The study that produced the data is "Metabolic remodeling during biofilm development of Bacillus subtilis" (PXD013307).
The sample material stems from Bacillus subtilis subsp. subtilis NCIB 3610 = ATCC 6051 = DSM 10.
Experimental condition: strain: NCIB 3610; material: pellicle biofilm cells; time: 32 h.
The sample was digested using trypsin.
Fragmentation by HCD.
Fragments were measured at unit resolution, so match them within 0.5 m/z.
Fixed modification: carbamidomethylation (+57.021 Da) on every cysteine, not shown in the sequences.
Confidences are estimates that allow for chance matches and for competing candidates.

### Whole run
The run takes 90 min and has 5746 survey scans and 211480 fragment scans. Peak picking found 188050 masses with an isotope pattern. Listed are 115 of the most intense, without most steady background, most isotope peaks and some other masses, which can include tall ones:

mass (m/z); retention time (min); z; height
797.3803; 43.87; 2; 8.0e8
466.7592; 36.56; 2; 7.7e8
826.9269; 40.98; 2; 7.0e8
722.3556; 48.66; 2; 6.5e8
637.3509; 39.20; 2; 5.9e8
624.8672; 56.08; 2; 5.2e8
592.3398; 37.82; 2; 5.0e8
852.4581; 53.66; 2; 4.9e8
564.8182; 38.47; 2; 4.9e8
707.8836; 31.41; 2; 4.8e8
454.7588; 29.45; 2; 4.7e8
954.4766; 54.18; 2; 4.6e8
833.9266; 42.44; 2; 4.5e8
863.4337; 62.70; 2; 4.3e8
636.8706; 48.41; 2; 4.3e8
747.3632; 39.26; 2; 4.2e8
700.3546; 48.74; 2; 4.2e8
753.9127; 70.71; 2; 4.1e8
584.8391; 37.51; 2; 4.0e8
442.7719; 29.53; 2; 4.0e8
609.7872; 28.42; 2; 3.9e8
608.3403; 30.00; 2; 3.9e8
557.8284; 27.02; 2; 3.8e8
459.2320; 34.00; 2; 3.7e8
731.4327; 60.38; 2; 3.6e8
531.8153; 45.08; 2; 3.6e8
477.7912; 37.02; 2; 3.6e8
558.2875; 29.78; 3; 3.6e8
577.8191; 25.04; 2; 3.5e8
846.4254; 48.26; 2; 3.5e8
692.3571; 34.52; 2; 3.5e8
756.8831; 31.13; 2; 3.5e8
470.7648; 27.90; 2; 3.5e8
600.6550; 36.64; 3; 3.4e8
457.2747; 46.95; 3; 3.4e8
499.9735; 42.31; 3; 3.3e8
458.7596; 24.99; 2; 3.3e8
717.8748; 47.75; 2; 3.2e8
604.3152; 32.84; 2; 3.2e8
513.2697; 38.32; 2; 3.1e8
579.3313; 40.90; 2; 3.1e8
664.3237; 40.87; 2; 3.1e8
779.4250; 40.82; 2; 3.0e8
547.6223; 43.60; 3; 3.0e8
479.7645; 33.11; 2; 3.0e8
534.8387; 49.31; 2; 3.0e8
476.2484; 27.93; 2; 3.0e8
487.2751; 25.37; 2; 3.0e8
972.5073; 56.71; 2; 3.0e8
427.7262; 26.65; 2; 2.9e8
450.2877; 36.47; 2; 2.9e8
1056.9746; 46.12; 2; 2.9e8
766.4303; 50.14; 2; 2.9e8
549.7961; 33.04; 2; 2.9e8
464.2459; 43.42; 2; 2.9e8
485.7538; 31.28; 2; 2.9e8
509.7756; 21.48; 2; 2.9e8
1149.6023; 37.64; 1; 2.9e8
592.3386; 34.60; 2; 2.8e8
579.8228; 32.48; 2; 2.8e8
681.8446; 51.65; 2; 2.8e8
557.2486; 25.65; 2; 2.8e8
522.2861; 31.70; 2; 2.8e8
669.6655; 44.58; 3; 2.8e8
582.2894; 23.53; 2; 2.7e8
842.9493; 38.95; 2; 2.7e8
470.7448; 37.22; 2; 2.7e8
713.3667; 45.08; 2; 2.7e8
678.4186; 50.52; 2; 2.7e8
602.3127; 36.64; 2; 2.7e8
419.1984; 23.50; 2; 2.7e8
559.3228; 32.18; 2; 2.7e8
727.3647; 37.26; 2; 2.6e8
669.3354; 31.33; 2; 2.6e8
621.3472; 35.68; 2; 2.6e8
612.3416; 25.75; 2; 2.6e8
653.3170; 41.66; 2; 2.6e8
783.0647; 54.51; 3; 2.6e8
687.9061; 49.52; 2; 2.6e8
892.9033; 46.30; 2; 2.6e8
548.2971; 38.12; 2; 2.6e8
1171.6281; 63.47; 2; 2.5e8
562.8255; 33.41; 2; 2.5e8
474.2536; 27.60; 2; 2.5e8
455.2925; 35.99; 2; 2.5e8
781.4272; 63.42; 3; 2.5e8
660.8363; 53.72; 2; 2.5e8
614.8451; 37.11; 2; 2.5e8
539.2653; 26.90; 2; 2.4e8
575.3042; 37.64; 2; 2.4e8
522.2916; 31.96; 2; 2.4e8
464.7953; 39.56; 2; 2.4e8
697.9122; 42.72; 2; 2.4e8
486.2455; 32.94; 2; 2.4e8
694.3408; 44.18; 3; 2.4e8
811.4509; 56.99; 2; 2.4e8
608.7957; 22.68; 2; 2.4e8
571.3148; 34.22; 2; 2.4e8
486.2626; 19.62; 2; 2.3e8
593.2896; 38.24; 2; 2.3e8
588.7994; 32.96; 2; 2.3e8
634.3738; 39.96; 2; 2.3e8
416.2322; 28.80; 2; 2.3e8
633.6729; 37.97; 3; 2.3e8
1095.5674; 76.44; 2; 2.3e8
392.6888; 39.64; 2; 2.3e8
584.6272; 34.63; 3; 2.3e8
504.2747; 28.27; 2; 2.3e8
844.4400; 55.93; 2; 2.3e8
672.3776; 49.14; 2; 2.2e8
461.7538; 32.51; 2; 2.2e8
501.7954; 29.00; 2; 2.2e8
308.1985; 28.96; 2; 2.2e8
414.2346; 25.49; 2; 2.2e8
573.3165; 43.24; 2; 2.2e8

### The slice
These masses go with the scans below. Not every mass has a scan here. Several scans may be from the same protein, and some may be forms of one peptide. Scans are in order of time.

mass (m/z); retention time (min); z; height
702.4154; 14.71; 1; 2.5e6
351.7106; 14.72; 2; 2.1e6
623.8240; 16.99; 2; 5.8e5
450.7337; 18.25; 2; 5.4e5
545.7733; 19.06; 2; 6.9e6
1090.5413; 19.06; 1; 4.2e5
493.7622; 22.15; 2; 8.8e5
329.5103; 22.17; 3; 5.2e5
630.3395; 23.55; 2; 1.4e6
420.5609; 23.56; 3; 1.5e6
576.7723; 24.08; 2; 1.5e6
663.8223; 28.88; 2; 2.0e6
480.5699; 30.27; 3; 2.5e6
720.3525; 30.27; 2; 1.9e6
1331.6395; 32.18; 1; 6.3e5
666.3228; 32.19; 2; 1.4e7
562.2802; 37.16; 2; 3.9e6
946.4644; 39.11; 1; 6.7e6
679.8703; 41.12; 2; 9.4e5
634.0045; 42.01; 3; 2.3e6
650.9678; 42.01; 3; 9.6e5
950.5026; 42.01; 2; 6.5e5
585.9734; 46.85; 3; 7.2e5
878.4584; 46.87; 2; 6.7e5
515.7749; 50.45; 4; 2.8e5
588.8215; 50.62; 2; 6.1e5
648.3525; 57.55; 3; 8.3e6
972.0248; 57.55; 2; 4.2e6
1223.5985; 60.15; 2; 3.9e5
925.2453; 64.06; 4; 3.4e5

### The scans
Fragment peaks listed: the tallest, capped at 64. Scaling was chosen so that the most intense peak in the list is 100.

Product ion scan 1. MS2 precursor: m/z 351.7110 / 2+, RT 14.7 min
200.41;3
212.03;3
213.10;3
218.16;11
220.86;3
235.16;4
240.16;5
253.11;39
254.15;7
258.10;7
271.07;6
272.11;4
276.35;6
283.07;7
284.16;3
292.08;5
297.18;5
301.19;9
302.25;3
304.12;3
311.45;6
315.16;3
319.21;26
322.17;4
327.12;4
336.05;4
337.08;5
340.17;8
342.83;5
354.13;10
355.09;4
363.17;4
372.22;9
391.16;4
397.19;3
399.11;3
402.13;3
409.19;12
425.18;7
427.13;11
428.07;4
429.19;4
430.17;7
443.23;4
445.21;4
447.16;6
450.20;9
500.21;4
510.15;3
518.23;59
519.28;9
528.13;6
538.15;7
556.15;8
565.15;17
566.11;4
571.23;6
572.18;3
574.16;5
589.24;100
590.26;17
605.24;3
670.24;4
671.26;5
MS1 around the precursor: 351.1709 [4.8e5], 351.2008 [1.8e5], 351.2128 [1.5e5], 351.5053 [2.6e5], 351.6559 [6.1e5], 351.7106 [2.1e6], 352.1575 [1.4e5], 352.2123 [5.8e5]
Peptide matches: {"IAAQTAK": "98%"}
Source protein: Transcription termination/antitermination protein NusA (nusA, P32727)
Fragment assignments: 589.24 -> y6, 518.23 -> y5, 319.21 -> y3, 590.26 -> y6 iso1, 218.16 -> y2, 301.19 -> y3-H2O, 519.28 -> y5 iso1, 556.15 -> b6, 447.16 -> y4, 571.23 -> y6-H2O, 500.21 -> y5-H2O, 429.19 -> y4-H2O

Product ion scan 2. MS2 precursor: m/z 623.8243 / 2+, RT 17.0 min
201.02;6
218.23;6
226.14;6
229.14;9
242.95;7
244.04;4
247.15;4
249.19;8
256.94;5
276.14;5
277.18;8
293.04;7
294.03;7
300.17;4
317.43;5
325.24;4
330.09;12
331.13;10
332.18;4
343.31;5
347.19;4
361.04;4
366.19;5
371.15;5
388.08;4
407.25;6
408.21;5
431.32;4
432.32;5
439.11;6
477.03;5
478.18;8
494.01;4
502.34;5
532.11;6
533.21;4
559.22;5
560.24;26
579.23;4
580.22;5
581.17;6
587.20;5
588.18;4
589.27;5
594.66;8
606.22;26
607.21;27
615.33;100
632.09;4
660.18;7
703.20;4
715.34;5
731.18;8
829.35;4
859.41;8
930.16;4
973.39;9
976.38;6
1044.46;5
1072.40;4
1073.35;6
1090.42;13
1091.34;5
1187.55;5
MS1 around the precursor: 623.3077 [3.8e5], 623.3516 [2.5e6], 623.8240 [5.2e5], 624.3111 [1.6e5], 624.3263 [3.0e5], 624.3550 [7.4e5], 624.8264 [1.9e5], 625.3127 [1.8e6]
Peptide matches: {"RNFNQAQNVR": "99%"}
Source protein: Transcription termination/antitermination protein NusA (nusA, P32727)
Fragment assignments: 1090.42 -> y9, 973.39 -> b8, 859.41 -> b7, 731.18 -> b6, 660.18 -> b5, 976.38 -> y8, 532.11 -> b4, 371.15 -> y3-NH3, 715.34 -> y6, 587.20 -> y5, 1091.34 -> y9 iso1, 1044.46 -> a9, 1072.40 -> b9, 829.35 -> y7, 388.08 -> y3

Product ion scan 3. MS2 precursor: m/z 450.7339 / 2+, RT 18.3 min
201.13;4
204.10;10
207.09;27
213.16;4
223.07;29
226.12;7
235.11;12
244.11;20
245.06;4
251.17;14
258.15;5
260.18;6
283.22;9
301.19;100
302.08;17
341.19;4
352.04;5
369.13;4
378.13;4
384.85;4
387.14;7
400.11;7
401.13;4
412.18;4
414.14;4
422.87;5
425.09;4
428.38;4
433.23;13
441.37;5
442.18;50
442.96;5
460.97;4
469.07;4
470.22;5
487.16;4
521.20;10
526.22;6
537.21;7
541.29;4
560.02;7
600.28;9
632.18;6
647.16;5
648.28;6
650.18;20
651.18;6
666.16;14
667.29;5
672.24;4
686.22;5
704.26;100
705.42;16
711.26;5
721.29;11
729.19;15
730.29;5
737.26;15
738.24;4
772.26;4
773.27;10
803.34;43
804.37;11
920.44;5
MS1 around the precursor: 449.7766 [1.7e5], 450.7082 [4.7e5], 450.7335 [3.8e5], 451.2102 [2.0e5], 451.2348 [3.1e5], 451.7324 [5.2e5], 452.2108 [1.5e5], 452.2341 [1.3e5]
Peptide matches: {"PVGSCVGPK": "99%"}
Source protein: Transcription termination/antitermination protein NusA (nusA, P32727)
Fragment assignments: 301.19 -> y3, 704.26 -> y7, 803.34 -> y8, 244.11 -> y2, 705.42 -> y7 iso1, 804.37 -> y8 iso1, 283.22 -> y3-H2O, 600.28 -> b6, 400.11 -> y4, 686.22 -> y7-H2O, 341.19 -> b4

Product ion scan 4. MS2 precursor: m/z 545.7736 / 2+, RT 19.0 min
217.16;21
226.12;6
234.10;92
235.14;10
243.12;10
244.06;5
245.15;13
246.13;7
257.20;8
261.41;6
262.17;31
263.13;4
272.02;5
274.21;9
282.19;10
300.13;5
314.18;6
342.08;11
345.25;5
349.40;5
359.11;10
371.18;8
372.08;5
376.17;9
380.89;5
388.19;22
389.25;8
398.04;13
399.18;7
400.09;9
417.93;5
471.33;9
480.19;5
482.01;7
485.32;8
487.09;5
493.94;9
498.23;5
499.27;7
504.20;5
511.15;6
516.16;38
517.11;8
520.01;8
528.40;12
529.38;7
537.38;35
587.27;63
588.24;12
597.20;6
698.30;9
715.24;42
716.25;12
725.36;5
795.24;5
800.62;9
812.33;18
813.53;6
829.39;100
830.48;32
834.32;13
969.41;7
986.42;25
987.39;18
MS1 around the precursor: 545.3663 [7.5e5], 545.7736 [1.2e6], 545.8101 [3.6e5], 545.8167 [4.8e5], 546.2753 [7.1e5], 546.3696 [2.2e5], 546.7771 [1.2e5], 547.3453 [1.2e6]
Against scan 2, this peptide measures about 156.10 Da lighter. Recurring here: that scan's y3, y5, y6 and y7. Moved by the same mass: that scan's b4 to 376.17 (b3 here), b5 to 504.20 (b4 here).
Peptide matches: {"NFNQAQNVR": "99%"}
Source protein: Transcription termination/antitermination protein NusA (nusA, P32727)
Fragment assignments: 829.39 -> y7, 234.10 -> a2, 587.27 -> y5, 715.24 -> y6, 516.16 -> y4, 830.48 -> y7 iso1, 262.17 -> b2, 388.19 -> y3, 812.33 -> y7-NH3, 245.15 -> b2-NH3, 716.25 -> y6 iso1, 588.24 -> y5 iso1, 359.11 -> b3-NH3, 698.30 -> y6-NH3, 376.17 -> b3, 274.21 -> y2, 517.11 -> y4 iso1, 257.20 -> y2-NH3, 389.25 -> y3 iso1, 371.18 -> y3-NH3, 499.27 -> y4-NH3, 498.23 -> y4-H2O, 487.09 -> b4-NH3, 504.20 -> b4

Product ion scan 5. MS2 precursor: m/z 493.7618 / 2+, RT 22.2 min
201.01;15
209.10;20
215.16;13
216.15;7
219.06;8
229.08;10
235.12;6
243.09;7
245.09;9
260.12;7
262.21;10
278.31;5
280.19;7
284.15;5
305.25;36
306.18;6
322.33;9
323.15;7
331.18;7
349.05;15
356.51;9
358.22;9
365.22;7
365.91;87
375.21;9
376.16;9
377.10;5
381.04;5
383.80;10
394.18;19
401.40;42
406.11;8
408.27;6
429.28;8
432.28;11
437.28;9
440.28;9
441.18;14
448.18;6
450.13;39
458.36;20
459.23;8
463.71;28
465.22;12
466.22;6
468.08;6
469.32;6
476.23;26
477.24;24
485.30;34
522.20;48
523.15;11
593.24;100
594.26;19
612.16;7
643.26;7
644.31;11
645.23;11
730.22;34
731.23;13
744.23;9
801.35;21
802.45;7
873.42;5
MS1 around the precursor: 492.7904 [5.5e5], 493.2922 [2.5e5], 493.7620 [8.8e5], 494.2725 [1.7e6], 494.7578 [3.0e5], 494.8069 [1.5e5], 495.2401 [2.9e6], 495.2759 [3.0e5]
Peptide matches: {"ANAHAFLSR": "99%"}
Source protein: Uncharacterized protein YfmB (yfmB, O34626)
Fragment assignments: 593.24 -> y5, 365.91 -> y6++, 522.20 -> y4, 401.40 -> y7++, 730.22 -> y6, 801.35 -> y7, 458.36 -> y8++, 394.18 -> b4, 594.26 -> y5 iso1, 731.23 -> y6 iso1, 465.22 -> b5, 523.15 -> y4 iso1, 229.08 -> a3, 262.21 -> y2, 245.09 -> y2-NH3, 375.21 -> y3, 802.45 -> y7 iso1, 612.16 -> b6, 448.18 -> b5-NH3

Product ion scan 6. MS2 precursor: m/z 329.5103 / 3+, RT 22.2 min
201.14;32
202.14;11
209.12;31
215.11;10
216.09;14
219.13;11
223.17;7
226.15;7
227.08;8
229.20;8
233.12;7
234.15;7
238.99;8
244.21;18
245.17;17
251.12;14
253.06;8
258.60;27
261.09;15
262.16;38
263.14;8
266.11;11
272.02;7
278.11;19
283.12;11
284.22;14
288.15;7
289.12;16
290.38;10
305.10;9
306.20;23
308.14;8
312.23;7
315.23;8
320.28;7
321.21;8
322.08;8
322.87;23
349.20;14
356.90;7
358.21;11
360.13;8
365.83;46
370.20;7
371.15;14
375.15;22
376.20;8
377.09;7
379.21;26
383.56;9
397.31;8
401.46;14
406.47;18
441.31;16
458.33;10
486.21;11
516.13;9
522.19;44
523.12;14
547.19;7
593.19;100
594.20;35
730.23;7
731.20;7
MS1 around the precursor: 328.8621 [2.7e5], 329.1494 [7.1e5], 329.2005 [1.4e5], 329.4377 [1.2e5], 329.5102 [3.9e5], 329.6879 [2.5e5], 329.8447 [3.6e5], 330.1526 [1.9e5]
The same neutral mass as scan 5, in a different charge state and at about the same time. Shared peaks include scan 5's y2, y3, y4, y5, y6, y6++, y7++ and y8++.
Peptide matches: {"ANAHAFLSR": "99%"}
Source protein: Uncharacterized protein YfmB (yfmB, O34626)
Fragment assignments: 593.19 -> y5, 365.83 -> y6++, 522.19 -> y4, 262.16 -> y2, 594.20 -> y5 iso1, 375.15 -> y3, 401.46 -> y7++, 523.12 -> y4 iso1, 458.33 -> y8++, 238.99 -> b3-H2O, 730.23 -> y6, 233.12 -> b5++

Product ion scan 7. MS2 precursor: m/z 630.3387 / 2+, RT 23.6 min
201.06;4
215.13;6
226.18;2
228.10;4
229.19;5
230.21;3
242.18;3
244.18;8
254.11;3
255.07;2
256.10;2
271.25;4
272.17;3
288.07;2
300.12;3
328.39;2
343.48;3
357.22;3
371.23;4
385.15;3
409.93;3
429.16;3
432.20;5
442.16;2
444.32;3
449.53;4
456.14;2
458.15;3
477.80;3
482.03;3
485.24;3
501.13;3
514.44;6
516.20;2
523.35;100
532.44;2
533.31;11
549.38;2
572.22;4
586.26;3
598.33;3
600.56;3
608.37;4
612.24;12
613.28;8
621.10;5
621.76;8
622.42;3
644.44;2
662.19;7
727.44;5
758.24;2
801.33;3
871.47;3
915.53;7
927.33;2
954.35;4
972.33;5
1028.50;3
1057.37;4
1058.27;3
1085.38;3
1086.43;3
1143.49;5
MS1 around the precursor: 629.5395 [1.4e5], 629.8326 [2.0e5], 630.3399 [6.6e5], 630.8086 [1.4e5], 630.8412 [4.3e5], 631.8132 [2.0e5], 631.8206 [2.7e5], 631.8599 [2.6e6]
Peptide matches: {"VDLNRETGSIR": "99%"}
Source protein: Transcription termination/antitermination protein NusA (nusA, P32727)
Fragment assignments: 523.35 -> y9++, 533.31 -> y5, 915.53 -> y8-NH3, 215.13 -> b2, 432.20 -> y4, 972.33 -> b9, 727.44 -> b6, 954.35 -> b9-H2O, 271.25 -> y2-NH3, 1028.50 -> y9-NH3, 300.12 -> a3, 598.33 -> b5, 357.22 -> y3-H2O, 516.20 -> y5-NH3, 288.07 -> y2, 442.16 -> b4

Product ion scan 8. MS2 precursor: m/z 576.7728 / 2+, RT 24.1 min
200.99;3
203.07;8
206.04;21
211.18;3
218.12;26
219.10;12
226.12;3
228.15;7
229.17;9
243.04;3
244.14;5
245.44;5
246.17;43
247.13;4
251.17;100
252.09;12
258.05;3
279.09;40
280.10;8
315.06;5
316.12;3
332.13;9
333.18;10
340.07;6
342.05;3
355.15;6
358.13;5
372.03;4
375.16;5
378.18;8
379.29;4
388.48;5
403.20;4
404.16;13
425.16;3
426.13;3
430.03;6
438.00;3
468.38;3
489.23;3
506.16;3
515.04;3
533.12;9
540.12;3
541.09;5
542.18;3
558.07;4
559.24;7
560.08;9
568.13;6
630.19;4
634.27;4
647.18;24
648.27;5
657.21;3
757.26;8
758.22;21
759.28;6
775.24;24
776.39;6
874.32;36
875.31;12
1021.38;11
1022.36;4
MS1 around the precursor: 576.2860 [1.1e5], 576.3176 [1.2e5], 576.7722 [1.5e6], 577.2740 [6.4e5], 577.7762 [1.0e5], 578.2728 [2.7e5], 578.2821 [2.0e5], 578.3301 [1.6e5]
Peptide matches: {"MFVQNEADAK": "99%"}
Source protein: UPF0173 protein YddR (yddR, P96655)
Fragment assignments: 251.17 -> a2, 279.09 -> b2, 874.32 -> y8, 218.12 -> y2, 775.24 -> y7, 647.18 -> y6, 758.22 -> y7-NH3, 404.16 -> y4, 875.31 -> y8 iso1, 1021.38 -> y9, 333.18 -> y3, 533.12 -> y5, 378.18 -> b3, 757.26 -> y7-H2O, 759.28 -> y7-NH3 iso1, 776.39 -> y7 iso1, 648.27 -> y6 iso1, 630.19 -> y6-NH3, 1022.36 -> y9 iso1, 506.16 -> b4, 489.23 -> b4-NH3

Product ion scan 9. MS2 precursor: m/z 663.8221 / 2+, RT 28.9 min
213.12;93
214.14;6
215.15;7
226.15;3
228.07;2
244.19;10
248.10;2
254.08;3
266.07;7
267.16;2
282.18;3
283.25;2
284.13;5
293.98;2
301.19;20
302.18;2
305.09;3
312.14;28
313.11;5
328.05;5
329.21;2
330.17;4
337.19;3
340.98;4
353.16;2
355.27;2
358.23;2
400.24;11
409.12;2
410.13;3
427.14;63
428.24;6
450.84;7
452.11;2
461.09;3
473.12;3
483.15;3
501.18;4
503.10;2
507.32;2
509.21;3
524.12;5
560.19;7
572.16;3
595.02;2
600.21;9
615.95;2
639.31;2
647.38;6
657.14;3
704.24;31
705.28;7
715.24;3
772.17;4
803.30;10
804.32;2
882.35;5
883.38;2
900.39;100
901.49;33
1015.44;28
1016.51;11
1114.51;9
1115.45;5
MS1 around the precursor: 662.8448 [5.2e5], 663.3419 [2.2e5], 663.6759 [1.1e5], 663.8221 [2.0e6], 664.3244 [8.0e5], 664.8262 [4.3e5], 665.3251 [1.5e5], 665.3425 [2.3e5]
Compared with scan 3, this peptide measures about 426.18 Da heavier. The peaks in common include scan 3's y2, y3, y4, y7 and y8.
Peptide matches: {"PDVDPVGSCVGPK": "99%"}
Source protein: Transcription termination/antitermination protein NusA (nusA, P32727)
Fragment assignments: 900.39 -> y9, 213.12 -> b2, 427.14 -> b4, 901.49 -> y9 iso1, 704.24 -> y7, 312.14 -> b3, 1015.44 -> y10, 301.19 -> y3, 1016.51 -> y10 iso1, 400.24 -> y4, 244.19 -> y2, 803.30 -> y8, 1114.51 -> y11, 560.19 -> y5, 705.28 -> y7 iso1, 647.38 -> y6, 428.24 -> b4 iso1, 1115.45 -> y11 iso1, 524.12 -> b5, 882.35 -> y9-H2O, 226.15 -> y2-H2O, 804.32 -> y8 iso1, 409.12 -> b4-H2O

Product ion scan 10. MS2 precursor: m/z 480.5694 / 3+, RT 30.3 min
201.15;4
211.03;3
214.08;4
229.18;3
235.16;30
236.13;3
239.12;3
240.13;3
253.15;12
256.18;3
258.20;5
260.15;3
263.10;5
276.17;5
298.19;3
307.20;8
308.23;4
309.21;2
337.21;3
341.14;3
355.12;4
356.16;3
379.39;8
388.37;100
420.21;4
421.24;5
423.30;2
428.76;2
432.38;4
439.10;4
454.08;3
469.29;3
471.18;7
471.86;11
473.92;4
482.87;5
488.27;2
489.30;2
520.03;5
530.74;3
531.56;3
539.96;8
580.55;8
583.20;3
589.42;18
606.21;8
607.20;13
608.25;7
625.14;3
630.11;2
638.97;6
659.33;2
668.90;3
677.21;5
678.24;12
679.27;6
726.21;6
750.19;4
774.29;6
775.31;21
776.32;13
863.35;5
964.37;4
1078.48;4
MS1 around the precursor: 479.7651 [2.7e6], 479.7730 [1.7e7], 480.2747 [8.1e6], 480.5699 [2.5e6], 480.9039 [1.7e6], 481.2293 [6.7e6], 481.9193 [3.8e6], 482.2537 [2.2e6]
Peptide matches: {"YVVNTHTWYEK": "99%"}
Source protein: Uncharacterized protein YxnB (yxnB, O34704)
Fragment assignments: 235.16 -> a2, 589.42 -> y9++, 607.20 -> y4-H2O, 539.96 -> y8++, 726.21 -> y5, 263.10 -> b2, 863.35 -> y6, 276.17 -> y2, 482.87 -> y7++, 432.38 -> y6++, 439.10 -> y3, 964.37 -> y7, 1078.48 -> y8, 625.14 -> y4

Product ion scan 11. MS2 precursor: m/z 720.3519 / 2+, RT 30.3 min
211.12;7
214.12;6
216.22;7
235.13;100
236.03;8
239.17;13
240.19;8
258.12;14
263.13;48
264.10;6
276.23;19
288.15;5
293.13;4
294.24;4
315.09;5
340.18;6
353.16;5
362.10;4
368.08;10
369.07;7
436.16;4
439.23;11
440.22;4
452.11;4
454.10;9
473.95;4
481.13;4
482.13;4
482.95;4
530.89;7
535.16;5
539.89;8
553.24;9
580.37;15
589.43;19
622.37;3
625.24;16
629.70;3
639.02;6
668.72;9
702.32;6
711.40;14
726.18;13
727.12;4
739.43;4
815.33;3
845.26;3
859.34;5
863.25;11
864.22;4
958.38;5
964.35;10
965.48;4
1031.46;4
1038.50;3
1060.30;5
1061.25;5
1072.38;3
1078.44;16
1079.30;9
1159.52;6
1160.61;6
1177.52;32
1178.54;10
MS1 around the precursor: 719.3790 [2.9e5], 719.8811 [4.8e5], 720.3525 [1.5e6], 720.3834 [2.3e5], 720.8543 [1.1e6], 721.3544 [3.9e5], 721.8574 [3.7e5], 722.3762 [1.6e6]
The same neutral mass as scan 10, at another charge and at about the same time. The peaks in common include scan 10's y3, y4, y5, y6, y7, y8, y8++ and y9++.
Peptide matches: {"YVVNTHTWYEK": "99%"}
Source protein: Uncharacterized protein YxnB (yxnB, O34704)
Fragment assignments: 235.13 -> a2, 263.13 -> b2, 1177.52 -> y9, 276.23 -> y2, 589.43 -> y9++, 625.24 -> y4, 1078.44 -> y8, 580.37 -> y9-H2O++, 711.40 -> prec-H2O++, 258.12 -> y2-H2O, 726.18 -> y5, 439.23 -> y3, 863.25 -> y6, 1178.54 -> y9 iso1, 964.35 -> y7, 1079.30 -> y8 iso1, 539.89 -> y8++, 1160.61 -> y9-NH3, 1159.52 -> y9-H2O, 1060.30 -> y8-H2O, 965.48 -> y7 iso1, 864.22 -> y6 iso1, 362.10 -> b3, 727.12 -> y5 iso1, 440.22 -> y3 iso1, 815.33 -> b7, 845.26 -> y6-H2O

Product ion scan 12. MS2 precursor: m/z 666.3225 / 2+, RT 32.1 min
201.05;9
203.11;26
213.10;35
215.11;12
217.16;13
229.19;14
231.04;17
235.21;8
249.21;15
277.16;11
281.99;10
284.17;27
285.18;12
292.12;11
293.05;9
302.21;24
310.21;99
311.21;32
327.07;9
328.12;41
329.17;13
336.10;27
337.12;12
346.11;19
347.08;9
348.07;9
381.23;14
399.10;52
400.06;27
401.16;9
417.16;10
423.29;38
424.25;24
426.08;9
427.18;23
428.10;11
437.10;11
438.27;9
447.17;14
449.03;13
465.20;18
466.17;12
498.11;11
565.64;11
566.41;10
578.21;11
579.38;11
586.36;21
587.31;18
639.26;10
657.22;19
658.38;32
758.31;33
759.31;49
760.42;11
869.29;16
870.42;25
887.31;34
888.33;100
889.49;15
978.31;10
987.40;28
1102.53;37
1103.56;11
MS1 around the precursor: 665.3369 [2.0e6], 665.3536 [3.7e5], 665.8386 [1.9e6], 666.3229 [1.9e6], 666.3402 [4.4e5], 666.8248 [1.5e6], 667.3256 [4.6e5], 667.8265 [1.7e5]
Peptide matches: {"ETDVETAYIYK": "99%"}
Source protein: Uncharacterized protein YxnB (yxnB, O34704)
Fragment assignments: 310.21 -> y2, 328.12 -> b3-H2O, 423.29 -> y3, 213.10 -> b2-H2O, 887.31 -> y7, 758.31 -> y6, 203.11 -> a2, 870.42 -> y7-NH3, 427.18 -> b4-H2O, 586.36 -> y4, 346.11 -> b3, 231.04 -> b2, 292.12 -> y2-H2O, 417.16 -> a4

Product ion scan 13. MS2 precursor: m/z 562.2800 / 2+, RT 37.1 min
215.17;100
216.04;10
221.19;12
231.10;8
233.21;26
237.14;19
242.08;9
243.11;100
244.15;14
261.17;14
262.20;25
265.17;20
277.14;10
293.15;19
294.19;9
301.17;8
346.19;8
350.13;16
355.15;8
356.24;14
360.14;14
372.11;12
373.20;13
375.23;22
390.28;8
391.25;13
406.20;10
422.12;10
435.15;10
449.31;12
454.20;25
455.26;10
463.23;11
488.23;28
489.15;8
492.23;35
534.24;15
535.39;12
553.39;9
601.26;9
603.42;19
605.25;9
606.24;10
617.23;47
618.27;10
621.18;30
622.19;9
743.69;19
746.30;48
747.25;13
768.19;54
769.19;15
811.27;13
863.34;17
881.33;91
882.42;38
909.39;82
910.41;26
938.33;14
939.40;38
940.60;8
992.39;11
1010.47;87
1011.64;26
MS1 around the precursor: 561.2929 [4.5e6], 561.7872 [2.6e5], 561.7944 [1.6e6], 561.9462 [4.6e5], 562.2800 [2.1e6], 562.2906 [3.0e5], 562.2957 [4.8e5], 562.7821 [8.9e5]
Peptide matches: {"IELFETEDK": "99%"}
Source protein: Uncharacterized protein YxnB (yxnB, O34704)
Fragment assignments: 215.17 -> a2, 243.11 -> b2, 881.33 -> y7, 1010.47 -> y8, 768.19 -> y6, 882.42 -> y7 iso1, 492.23 -> y4, 621.18 -> y5, 1011.64 -> y8 iso1, 262.20 -> y2, 769.19 -> y6 iso1, 356.24 -> b3, 373.20 -> y3-H2O, 391.25 -> y3, 992.39 -> y8-H2O, 553.39 -> prec-H2O++, 622.19 -> y5 iso1

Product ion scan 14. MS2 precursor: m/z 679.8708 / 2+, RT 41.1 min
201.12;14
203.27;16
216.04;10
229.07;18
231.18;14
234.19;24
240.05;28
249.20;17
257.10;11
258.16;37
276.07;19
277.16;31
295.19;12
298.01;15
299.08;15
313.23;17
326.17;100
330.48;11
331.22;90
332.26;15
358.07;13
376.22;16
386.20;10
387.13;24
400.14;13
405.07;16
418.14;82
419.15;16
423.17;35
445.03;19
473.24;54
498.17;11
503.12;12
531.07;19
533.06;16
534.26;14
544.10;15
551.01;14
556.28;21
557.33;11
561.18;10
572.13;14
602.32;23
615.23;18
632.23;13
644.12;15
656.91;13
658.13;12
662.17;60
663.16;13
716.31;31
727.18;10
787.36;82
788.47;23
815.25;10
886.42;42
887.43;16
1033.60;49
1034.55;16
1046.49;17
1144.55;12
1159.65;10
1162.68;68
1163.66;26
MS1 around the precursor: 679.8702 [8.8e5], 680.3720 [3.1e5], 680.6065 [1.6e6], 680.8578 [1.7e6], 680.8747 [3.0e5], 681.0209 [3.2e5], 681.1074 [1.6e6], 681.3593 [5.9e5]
Peptide matches: {"PVEFVANALSPSK": "99%"}
Source protein: Transcription termination/antitermination protein NusA (nusA, P32727)
Fragment assignments: 326.17 -> b3, 331.22 -> y3, 787.36 -> y8, 418.14 -> y4, 1162.68 -> y11, 473.24 -> b4, 1033.60 -> y10, 886.42 -> y9, 716.31 -> y7, 1163.66 -> y11 iso1, 234.19 -> y2, 602.32 -> y6, 788.47 -> y8 iso1, 531.07 -> y5, 313.23 -> y3-H2O, 1034.55 -> y10 iso1, 887.43 -> y9 iso1, 419.15 -> y4 iso1, 298.01 -> a3, 572.13 -> b5, 400.14 -> y4-H2O, 1144.55 -> y11-H2O, 216.04 -> y2-H2O

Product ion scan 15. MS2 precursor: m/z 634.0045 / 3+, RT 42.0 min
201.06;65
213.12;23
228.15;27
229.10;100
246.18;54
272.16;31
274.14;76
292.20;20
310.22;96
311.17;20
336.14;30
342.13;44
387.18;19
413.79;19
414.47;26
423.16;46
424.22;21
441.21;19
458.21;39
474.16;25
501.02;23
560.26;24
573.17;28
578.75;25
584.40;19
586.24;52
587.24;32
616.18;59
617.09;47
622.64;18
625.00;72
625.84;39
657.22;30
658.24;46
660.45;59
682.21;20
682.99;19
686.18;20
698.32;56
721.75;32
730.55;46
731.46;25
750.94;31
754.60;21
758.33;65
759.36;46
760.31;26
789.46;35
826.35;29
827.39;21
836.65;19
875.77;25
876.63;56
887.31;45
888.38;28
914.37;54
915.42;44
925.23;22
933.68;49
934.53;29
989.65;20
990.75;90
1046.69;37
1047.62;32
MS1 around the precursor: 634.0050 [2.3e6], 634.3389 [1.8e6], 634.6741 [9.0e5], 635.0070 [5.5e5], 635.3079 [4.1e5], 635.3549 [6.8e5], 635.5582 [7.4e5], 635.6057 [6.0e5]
Against scan 12, this peptide measures about 568.36 Da heavier. The peaks in common include that scan's y2, y3, y4, y6 and y7. Shifted by that mass: scan 12's b3 to 914.37 (b8 here).
Peptide matches: {"IDIVKETDVETAYIYK": "99%"}
Source protein: Uncharacterized protein YxnB (yxnB, O34704)
Fragment assignments: 229.10 -> b2, 310.22 -> y2, 201.06 -> a2, 758.33 -> y6, 698.32 -> b6, 914.37 -> b8, 586.24 -> y4, 730.55 -> y12++, 658.24 -> b12++, 423.16 -> y3, 887.31 -> y7, 342.13 -> b3, 458.21 -> b8++, 657.22 -> y5, 888.38 -> y7 iso1, 836.65 -> y14++, 441.21 -> b4, 622.64 -> b11++

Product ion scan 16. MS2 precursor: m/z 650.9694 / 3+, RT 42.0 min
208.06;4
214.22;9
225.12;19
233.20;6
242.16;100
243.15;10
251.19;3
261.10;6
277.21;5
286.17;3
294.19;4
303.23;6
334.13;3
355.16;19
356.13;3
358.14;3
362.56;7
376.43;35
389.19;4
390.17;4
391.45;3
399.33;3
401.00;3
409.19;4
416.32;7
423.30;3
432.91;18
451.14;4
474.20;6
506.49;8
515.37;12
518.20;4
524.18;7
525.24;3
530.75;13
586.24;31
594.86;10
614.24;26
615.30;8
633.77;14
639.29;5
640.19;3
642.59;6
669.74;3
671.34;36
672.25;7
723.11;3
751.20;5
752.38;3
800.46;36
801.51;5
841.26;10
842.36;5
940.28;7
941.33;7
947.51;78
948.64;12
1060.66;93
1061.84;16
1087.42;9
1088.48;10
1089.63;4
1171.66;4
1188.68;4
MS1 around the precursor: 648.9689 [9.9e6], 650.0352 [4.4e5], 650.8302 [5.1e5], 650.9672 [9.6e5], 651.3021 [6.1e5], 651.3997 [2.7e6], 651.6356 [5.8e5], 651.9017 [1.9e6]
Peptide matches: {"HGNAAYHLFVSDDAFMR": "90%"}
Source protein: Uncharacterized protein YfmB (yfmB, O34626)
Fragment assignments: 376.43 -> b7++, 586.24 -> y15+++ or a6, 614.24 -> b6, 432.91 -> b8++, 841.26 -> y7, 1087.42 -> y9, 506.49 -> b9++, 615.30 -> b6 iso1, 940.28 -> y8, 524.18 -> y4, 842.36 -> y7 iso1, 639.29 -> y5, 751.20 -> b7, 451.14 -> b5, 525.24 -> y4 iso1, 752.38 -> b7 iso1, 640.19 -> y5 iso1

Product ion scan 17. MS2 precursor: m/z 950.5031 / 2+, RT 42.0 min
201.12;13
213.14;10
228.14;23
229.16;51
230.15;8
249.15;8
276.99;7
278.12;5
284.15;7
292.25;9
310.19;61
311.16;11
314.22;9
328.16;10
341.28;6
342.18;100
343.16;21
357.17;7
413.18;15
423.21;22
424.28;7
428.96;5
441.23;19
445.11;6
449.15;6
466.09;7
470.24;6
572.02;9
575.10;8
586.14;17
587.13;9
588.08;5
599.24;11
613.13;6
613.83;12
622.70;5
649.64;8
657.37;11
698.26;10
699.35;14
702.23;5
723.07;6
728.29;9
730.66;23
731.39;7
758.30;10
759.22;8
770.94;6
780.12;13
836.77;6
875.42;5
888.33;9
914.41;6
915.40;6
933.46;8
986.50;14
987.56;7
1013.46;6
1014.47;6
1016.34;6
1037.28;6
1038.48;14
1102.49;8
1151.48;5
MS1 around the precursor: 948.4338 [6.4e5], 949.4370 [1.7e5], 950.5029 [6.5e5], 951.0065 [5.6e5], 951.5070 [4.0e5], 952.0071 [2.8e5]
The same neutral mass as scan 15, in a different charge state and at about the same time. The peaks in common include scan 15's b3, b4, b6, b8, y2, y4, y5 and y6.
Peptide matches: {"IDIVKETDVETAYIYK": "99%"}
Source protein: Uncharacterized protein YxnB (yxnB, O34704)
Fragment assignments: 342.18 -> b3, 310.19 -> y2, 229.16 -> b2, 423.21 -> y3 or b4-H2O, 441.23 -> b4, 586.14 -> y4, 413.18 -> a4, 986.50 -> y8, 780.12 -> y13++, 201.12 -> a2, 657.37 -> y5, 758.30 -> y6, 698.26 -> b6, 314.22 -> a3, 987.56 -> y8 iso1, 1013.46 -> b9, 914.41 -> b8

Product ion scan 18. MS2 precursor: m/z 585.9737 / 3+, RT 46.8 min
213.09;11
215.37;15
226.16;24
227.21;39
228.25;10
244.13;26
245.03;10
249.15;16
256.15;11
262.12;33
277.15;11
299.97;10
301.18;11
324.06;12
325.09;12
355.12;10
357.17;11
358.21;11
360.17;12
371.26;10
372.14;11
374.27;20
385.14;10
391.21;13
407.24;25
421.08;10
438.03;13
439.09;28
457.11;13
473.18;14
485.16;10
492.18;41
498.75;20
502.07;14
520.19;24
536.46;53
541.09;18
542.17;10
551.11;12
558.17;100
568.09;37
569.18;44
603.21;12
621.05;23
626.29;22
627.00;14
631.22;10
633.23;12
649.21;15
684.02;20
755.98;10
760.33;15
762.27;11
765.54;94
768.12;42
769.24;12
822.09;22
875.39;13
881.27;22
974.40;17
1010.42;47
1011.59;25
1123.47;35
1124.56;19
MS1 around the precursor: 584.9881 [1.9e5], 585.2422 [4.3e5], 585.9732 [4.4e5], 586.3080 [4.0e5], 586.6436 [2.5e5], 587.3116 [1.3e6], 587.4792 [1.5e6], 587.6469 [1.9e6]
Compared with scan 13, the neutral mass is about 632.35 Da heavier. The peaks in common include that scan's y2, y3, y4, y5, y6, y7 and y8. Moved by the same mass: that scan's b2 to 875.39 (b7 here).
Peptide matches: {"LLYDKIELFETEDK": "99%"}
Source protein: Uncharacterized protein YxnB (yxnB, O34704)
Fragment assignments: 765.54 -> y12++, 1010.42 -> y8, 768.12 -> y6, 492.18 -> y4, 227.21 -> b2, 568.09 -> b9++, 1123.47 -> y9, 262.12 -> y2, 1011.59 -> y8 iso1, 621.05 -> y5, 626.29 -> y10++, 822.09 -> y13++, 881.27 -> y7, 684.02 -> y11++, 1124.56 -> y9 iso1, 391.21 -> y3, 875.39 -> b7, 633.23 -> b5, 769.24 -> y6 iso1, 603.21 -> y5-H2O, 372.14 -> b3-H2O

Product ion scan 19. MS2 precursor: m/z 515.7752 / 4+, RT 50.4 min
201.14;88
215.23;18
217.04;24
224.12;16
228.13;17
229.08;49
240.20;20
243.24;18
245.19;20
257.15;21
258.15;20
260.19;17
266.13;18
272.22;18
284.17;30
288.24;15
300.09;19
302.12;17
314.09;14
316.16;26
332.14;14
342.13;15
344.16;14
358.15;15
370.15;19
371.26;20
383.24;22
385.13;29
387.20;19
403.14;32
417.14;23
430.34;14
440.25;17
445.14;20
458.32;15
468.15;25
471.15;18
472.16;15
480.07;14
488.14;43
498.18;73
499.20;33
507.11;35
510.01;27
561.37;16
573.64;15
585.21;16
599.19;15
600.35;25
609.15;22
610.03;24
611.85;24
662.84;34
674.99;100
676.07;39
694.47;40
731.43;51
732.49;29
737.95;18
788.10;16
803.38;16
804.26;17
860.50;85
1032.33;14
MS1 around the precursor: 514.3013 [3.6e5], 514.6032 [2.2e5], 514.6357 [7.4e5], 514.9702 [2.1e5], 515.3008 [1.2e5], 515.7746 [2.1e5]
Peptide matches: {"LDLGSLIMGKEDIYEVHK": "99%"}
Source protein: UPF0173 protein YddR (yddR, P96655)
Fragment assignments: 674.99 -> y11++, 201.14 -> a2, 731.43 -> y12++, 229.08 -> b2, 488.14 -> y12+++, 694.47 -> b7-H2O, 284.17 -> y2, 468.15 -> b5-H2O, 609.15 -> y10++, 383.24 -> y3, 266.13 -> y2-H2O, 788.10 -> y13++, 599.19 -> b6, 342.13 -> b3, 314.09 -> a3, 1032.33 -> y8

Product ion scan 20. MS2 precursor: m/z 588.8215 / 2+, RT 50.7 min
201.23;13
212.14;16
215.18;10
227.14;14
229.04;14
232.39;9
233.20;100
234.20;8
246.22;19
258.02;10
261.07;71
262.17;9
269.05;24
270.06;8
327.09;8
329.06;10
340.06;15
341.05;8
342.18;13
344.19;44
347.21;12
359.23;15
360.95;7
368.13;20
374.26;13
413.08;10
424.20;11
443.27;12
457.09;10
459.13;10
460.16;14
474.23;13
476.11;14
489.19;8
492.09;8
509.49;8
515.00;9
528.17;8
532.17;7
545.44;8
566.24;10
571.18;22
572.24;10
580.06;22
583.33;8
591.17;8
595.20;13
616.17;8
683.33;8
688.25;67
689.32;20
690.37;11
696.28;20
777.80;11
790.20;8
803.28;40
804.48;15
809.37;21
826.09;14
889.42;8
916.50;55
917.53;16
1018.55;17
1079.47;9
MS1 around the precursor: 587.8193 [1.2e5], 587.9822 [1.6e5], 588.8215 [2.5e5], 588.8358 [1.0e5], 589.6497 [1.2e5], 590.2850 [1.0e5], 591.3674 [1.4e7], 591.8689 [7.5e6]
Peptide matches: {"FLIDPMLAEK": "99%"}
Source protein: UPF0173 protein YddR (yddR, P96655)
Fragment assignments: 233.20 -> a2, 261.07 -> b2, 688.25 -> y6, 916.50 -> y8, 803.28 -> y7, 689.32 -> y6 iso1, 917.53 -> y8 iso1, 460.16 -> y4, 374.26 -> b3, 347.21 -> y3, 329.06 -> y3-H2O, 258.02 -> y2-H2O, 489.19 -> b4, 591.17 -> y5

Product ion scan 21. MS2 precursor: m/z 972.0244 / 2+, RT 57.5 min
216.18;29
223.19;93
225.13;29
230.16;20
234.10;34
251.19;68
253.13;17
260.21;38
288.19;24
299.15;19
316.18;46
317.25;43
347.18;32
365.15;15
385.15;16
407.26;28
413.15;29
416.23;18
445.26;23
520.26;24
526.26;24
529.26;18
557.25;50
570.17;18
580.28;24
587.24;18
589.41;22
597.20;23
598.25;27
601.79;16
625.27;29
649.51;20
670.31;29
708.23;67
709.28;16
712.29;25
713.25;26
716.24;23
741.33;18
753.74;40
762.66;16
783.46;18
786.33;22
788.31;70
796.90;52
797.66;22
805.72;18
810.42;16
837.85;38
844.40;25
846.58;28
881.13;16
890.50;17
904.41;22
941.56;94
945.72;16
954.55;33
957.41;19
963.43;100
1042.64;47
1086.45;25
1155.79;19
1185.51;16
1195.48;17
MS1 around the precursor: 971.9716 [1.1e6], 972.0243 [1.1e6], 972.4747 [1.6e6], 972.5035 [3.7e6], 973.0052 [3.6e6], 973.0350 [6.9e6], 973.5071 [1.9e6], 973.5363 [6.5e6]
Peptide matches: {"HINSQQPVGSFVELFIK": "99%"}
Source protein: Uncharacterized protein YxnB (yxnB, O34704)
Fragment assignments: 963.43 -> prec-H2O++, 223.19 -> a2, 788.31 -> b7-NH3, 251.19 -> b2, 708.23 -> b6, 260.21 -> y2, 347.18 -> b3-H2O, 407.26 -> y3, 580.28 -> b5, 520.26 -> y4, 904.41 -> b8, 649.51 -> y5, 1195.48 -> b11, 709.28 -> b6 iso1, 365.15 -> b3

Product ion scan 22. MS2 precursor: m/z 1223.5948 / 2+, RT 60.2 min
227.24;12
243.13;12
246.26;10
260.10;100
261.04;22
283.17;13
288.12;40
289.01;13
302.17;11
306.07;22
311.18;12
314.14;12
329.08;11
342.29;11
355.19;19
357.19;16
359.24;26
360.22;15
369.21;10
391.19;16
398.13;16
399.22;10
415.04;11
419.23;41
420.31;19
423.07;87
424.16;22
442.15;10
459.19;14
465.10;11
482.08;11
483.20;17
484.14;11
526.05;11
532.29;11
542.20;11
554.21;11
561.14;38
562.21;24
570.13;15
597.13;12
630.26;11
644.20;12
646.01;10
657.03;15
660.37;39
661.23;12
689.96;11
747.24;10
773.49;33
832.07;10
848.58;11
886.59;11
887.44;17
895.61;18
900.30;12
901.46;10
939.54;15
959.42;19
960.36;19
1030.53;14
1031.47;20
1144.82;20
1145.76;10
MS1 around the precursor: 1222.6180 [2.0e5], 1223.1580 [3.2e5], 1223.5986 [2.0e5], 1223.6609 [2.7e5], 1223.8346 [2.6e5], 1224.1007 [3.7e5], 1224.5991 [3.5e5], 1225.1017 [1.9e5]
Peptide matches: {"MQYFSPEQQYNAWIVSDLVK": "99%"}
Source protein: Uncharacterized protein YfmB (yfmB, O34626)
Fragment assignments: 260.10 -> b2, 423.07 -> b3, 660.37 -> y6, 561.14 -> y5, 773.49 -> y7, 359.24 -> y3, 424.16 -> b3 iso1, 959.42 -> y8, 895.61 -> y15++, 570.13 -> b4, 1030.53 -> y9, 243.13 -> b2-NH3, 661.23 -> y6 iso1, 342.29 -> y3-NH3, 542.20 -> a4, 246.26 -> y2

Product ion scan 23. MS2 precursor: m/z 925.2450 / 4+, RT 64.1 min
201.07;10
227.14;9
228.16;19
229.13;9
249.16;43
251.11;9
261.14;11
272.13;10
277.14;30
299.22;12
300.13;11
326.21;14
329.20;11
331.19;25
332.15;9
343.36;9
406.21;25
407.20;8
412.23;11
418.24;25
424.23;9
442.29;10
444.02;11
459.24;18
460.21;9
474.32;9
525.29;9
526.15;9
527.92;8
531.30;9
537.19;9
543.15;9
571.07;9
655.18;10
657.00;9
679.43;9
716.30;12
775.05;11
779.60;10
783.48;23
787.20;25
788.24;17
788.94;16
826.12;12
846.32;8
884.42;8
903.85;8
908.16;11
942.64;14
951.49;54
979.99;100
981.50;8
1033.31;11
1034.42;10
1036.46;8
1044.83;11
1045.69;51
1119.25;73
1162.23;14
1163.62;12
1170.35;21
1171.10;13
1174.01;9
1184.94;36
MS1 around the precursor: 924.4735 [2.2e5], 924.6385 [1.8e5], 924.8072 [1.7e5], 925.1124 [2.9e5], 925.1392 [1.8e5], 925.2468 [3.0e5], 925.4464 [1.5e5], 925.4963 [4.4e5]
Peptide matches: {"VQAIVNELKGEKIDIVNWSSDPVEFVANALSPSK isolated at M+1": "85%", "something unlisted": "15%"}
Source protein: Transcription termination/antitermination protein NusA (nusA, P32727)
Fragment assignments: 331.19 -> y3, 418.24 -> y4, 1170.35 -> b21++, 228.16 -> b2, 826.12 -> b15++, 299.22 -> b3, 1163.62 -> b11-H2O, 716.30 -> y7, 412.23 -> b4, 531.30 -> y5

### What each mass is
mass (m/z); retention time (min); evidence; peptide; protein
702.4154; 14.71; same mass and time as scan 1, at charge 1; IAAQTAK; nusA
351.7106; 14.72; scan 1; IAAQTAK; nusA
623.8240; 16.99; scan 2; RNFNQAQNVR; nusA
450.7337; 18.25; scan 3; PVGSCVGPK; nusA
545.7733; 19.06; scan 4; NFNQAQNVR; nusA
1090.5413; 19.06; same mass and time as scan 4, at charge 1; NFNQAQNVR; nusA
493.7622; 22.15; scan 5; ANAHAFLSR; yfmB
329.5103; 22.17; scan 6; ANAHAFLSR; yfmB
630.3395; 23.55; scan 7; VDLNRETGSIR; nusA
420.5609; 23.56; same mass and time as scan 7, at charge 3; VDLNRETGSIR; nusA
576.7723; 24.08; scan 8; MFVQNEADAK; yddR
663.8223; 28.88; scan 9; PDVDPVGSCVGPK; nusA
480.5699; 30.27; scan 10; YVVNTHTWYEK; yxnB
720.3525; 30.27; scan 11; YVVNTHTWYEK; yxnB
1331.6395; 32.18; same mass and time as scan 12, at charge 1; ETDVETAYIYK; yxnB
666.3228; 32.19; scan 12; ETDVETAYIYK; yxnB
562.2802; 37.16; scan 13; IELFETEDK; yxnB
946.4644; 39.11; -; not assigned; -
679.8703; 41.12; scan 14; PVEFVANALSPSK; nusA
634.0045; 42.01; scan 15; IDIVKETDVETAYIYK; yxnB
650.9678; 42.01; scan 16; HGNAAYHLFVSDDAFMR; yfmB
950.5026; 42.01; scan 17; IDIVKETDVETAYIYK; yxnB
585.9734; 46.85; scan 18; LLYDKIELFETEDK; yxnB
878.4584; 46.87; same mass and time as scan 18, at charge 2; LLYDKIELFETEDK; yxnB
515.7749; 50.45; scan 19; LDLGSLIMGKEDIYEVHK; yddR
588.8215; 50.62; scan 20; FLIDPMLAEK; yddR
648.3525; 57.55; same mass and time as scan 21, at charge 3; HINSQQPVGSFVELFIK; yxnB
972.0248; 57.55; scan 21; HINSQQPVGSFVELFIK; yxnB
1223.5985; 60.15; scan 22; MQYFSPEQQYNAWIVSDLVK; yfmB
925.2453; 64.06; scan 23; VQAIVNELKGEKIDIVNWSSDPVEFVANALSPSK isolated at M+1; nusA

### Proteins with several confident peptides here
- Scans 1, 2, 3, 4, 7, 9, 14 and 23: 8 peptides of Transcription termination/antitermination protein NusA (nusA, P32727). These scans cover residues 37-57, 105-111, 242-254 and 258-291 of its 371 residues.
- Scans 5, 6, 16 and 22: 3 peptides of Uncharacterized protein YfmB (yfmB, O34626). These scans cover residues 1-20, 94-102 and 104-120 of its 122 residues.
- Scans 8, 19 and 20: 3 peptides of UPF0173 protein YddR (yddR, P96655). These scans cover residues 20-29, 88-97 and 188-205 of its 254 residues.
- Scans 10, 11, 12, 13, 15, 17, 18 and 21: 6 peptides of Uncharacterized protein YxnB (yxnB, O34704). These scans cover residues 64-80, 84-108 and 143-158 of its 160 residues.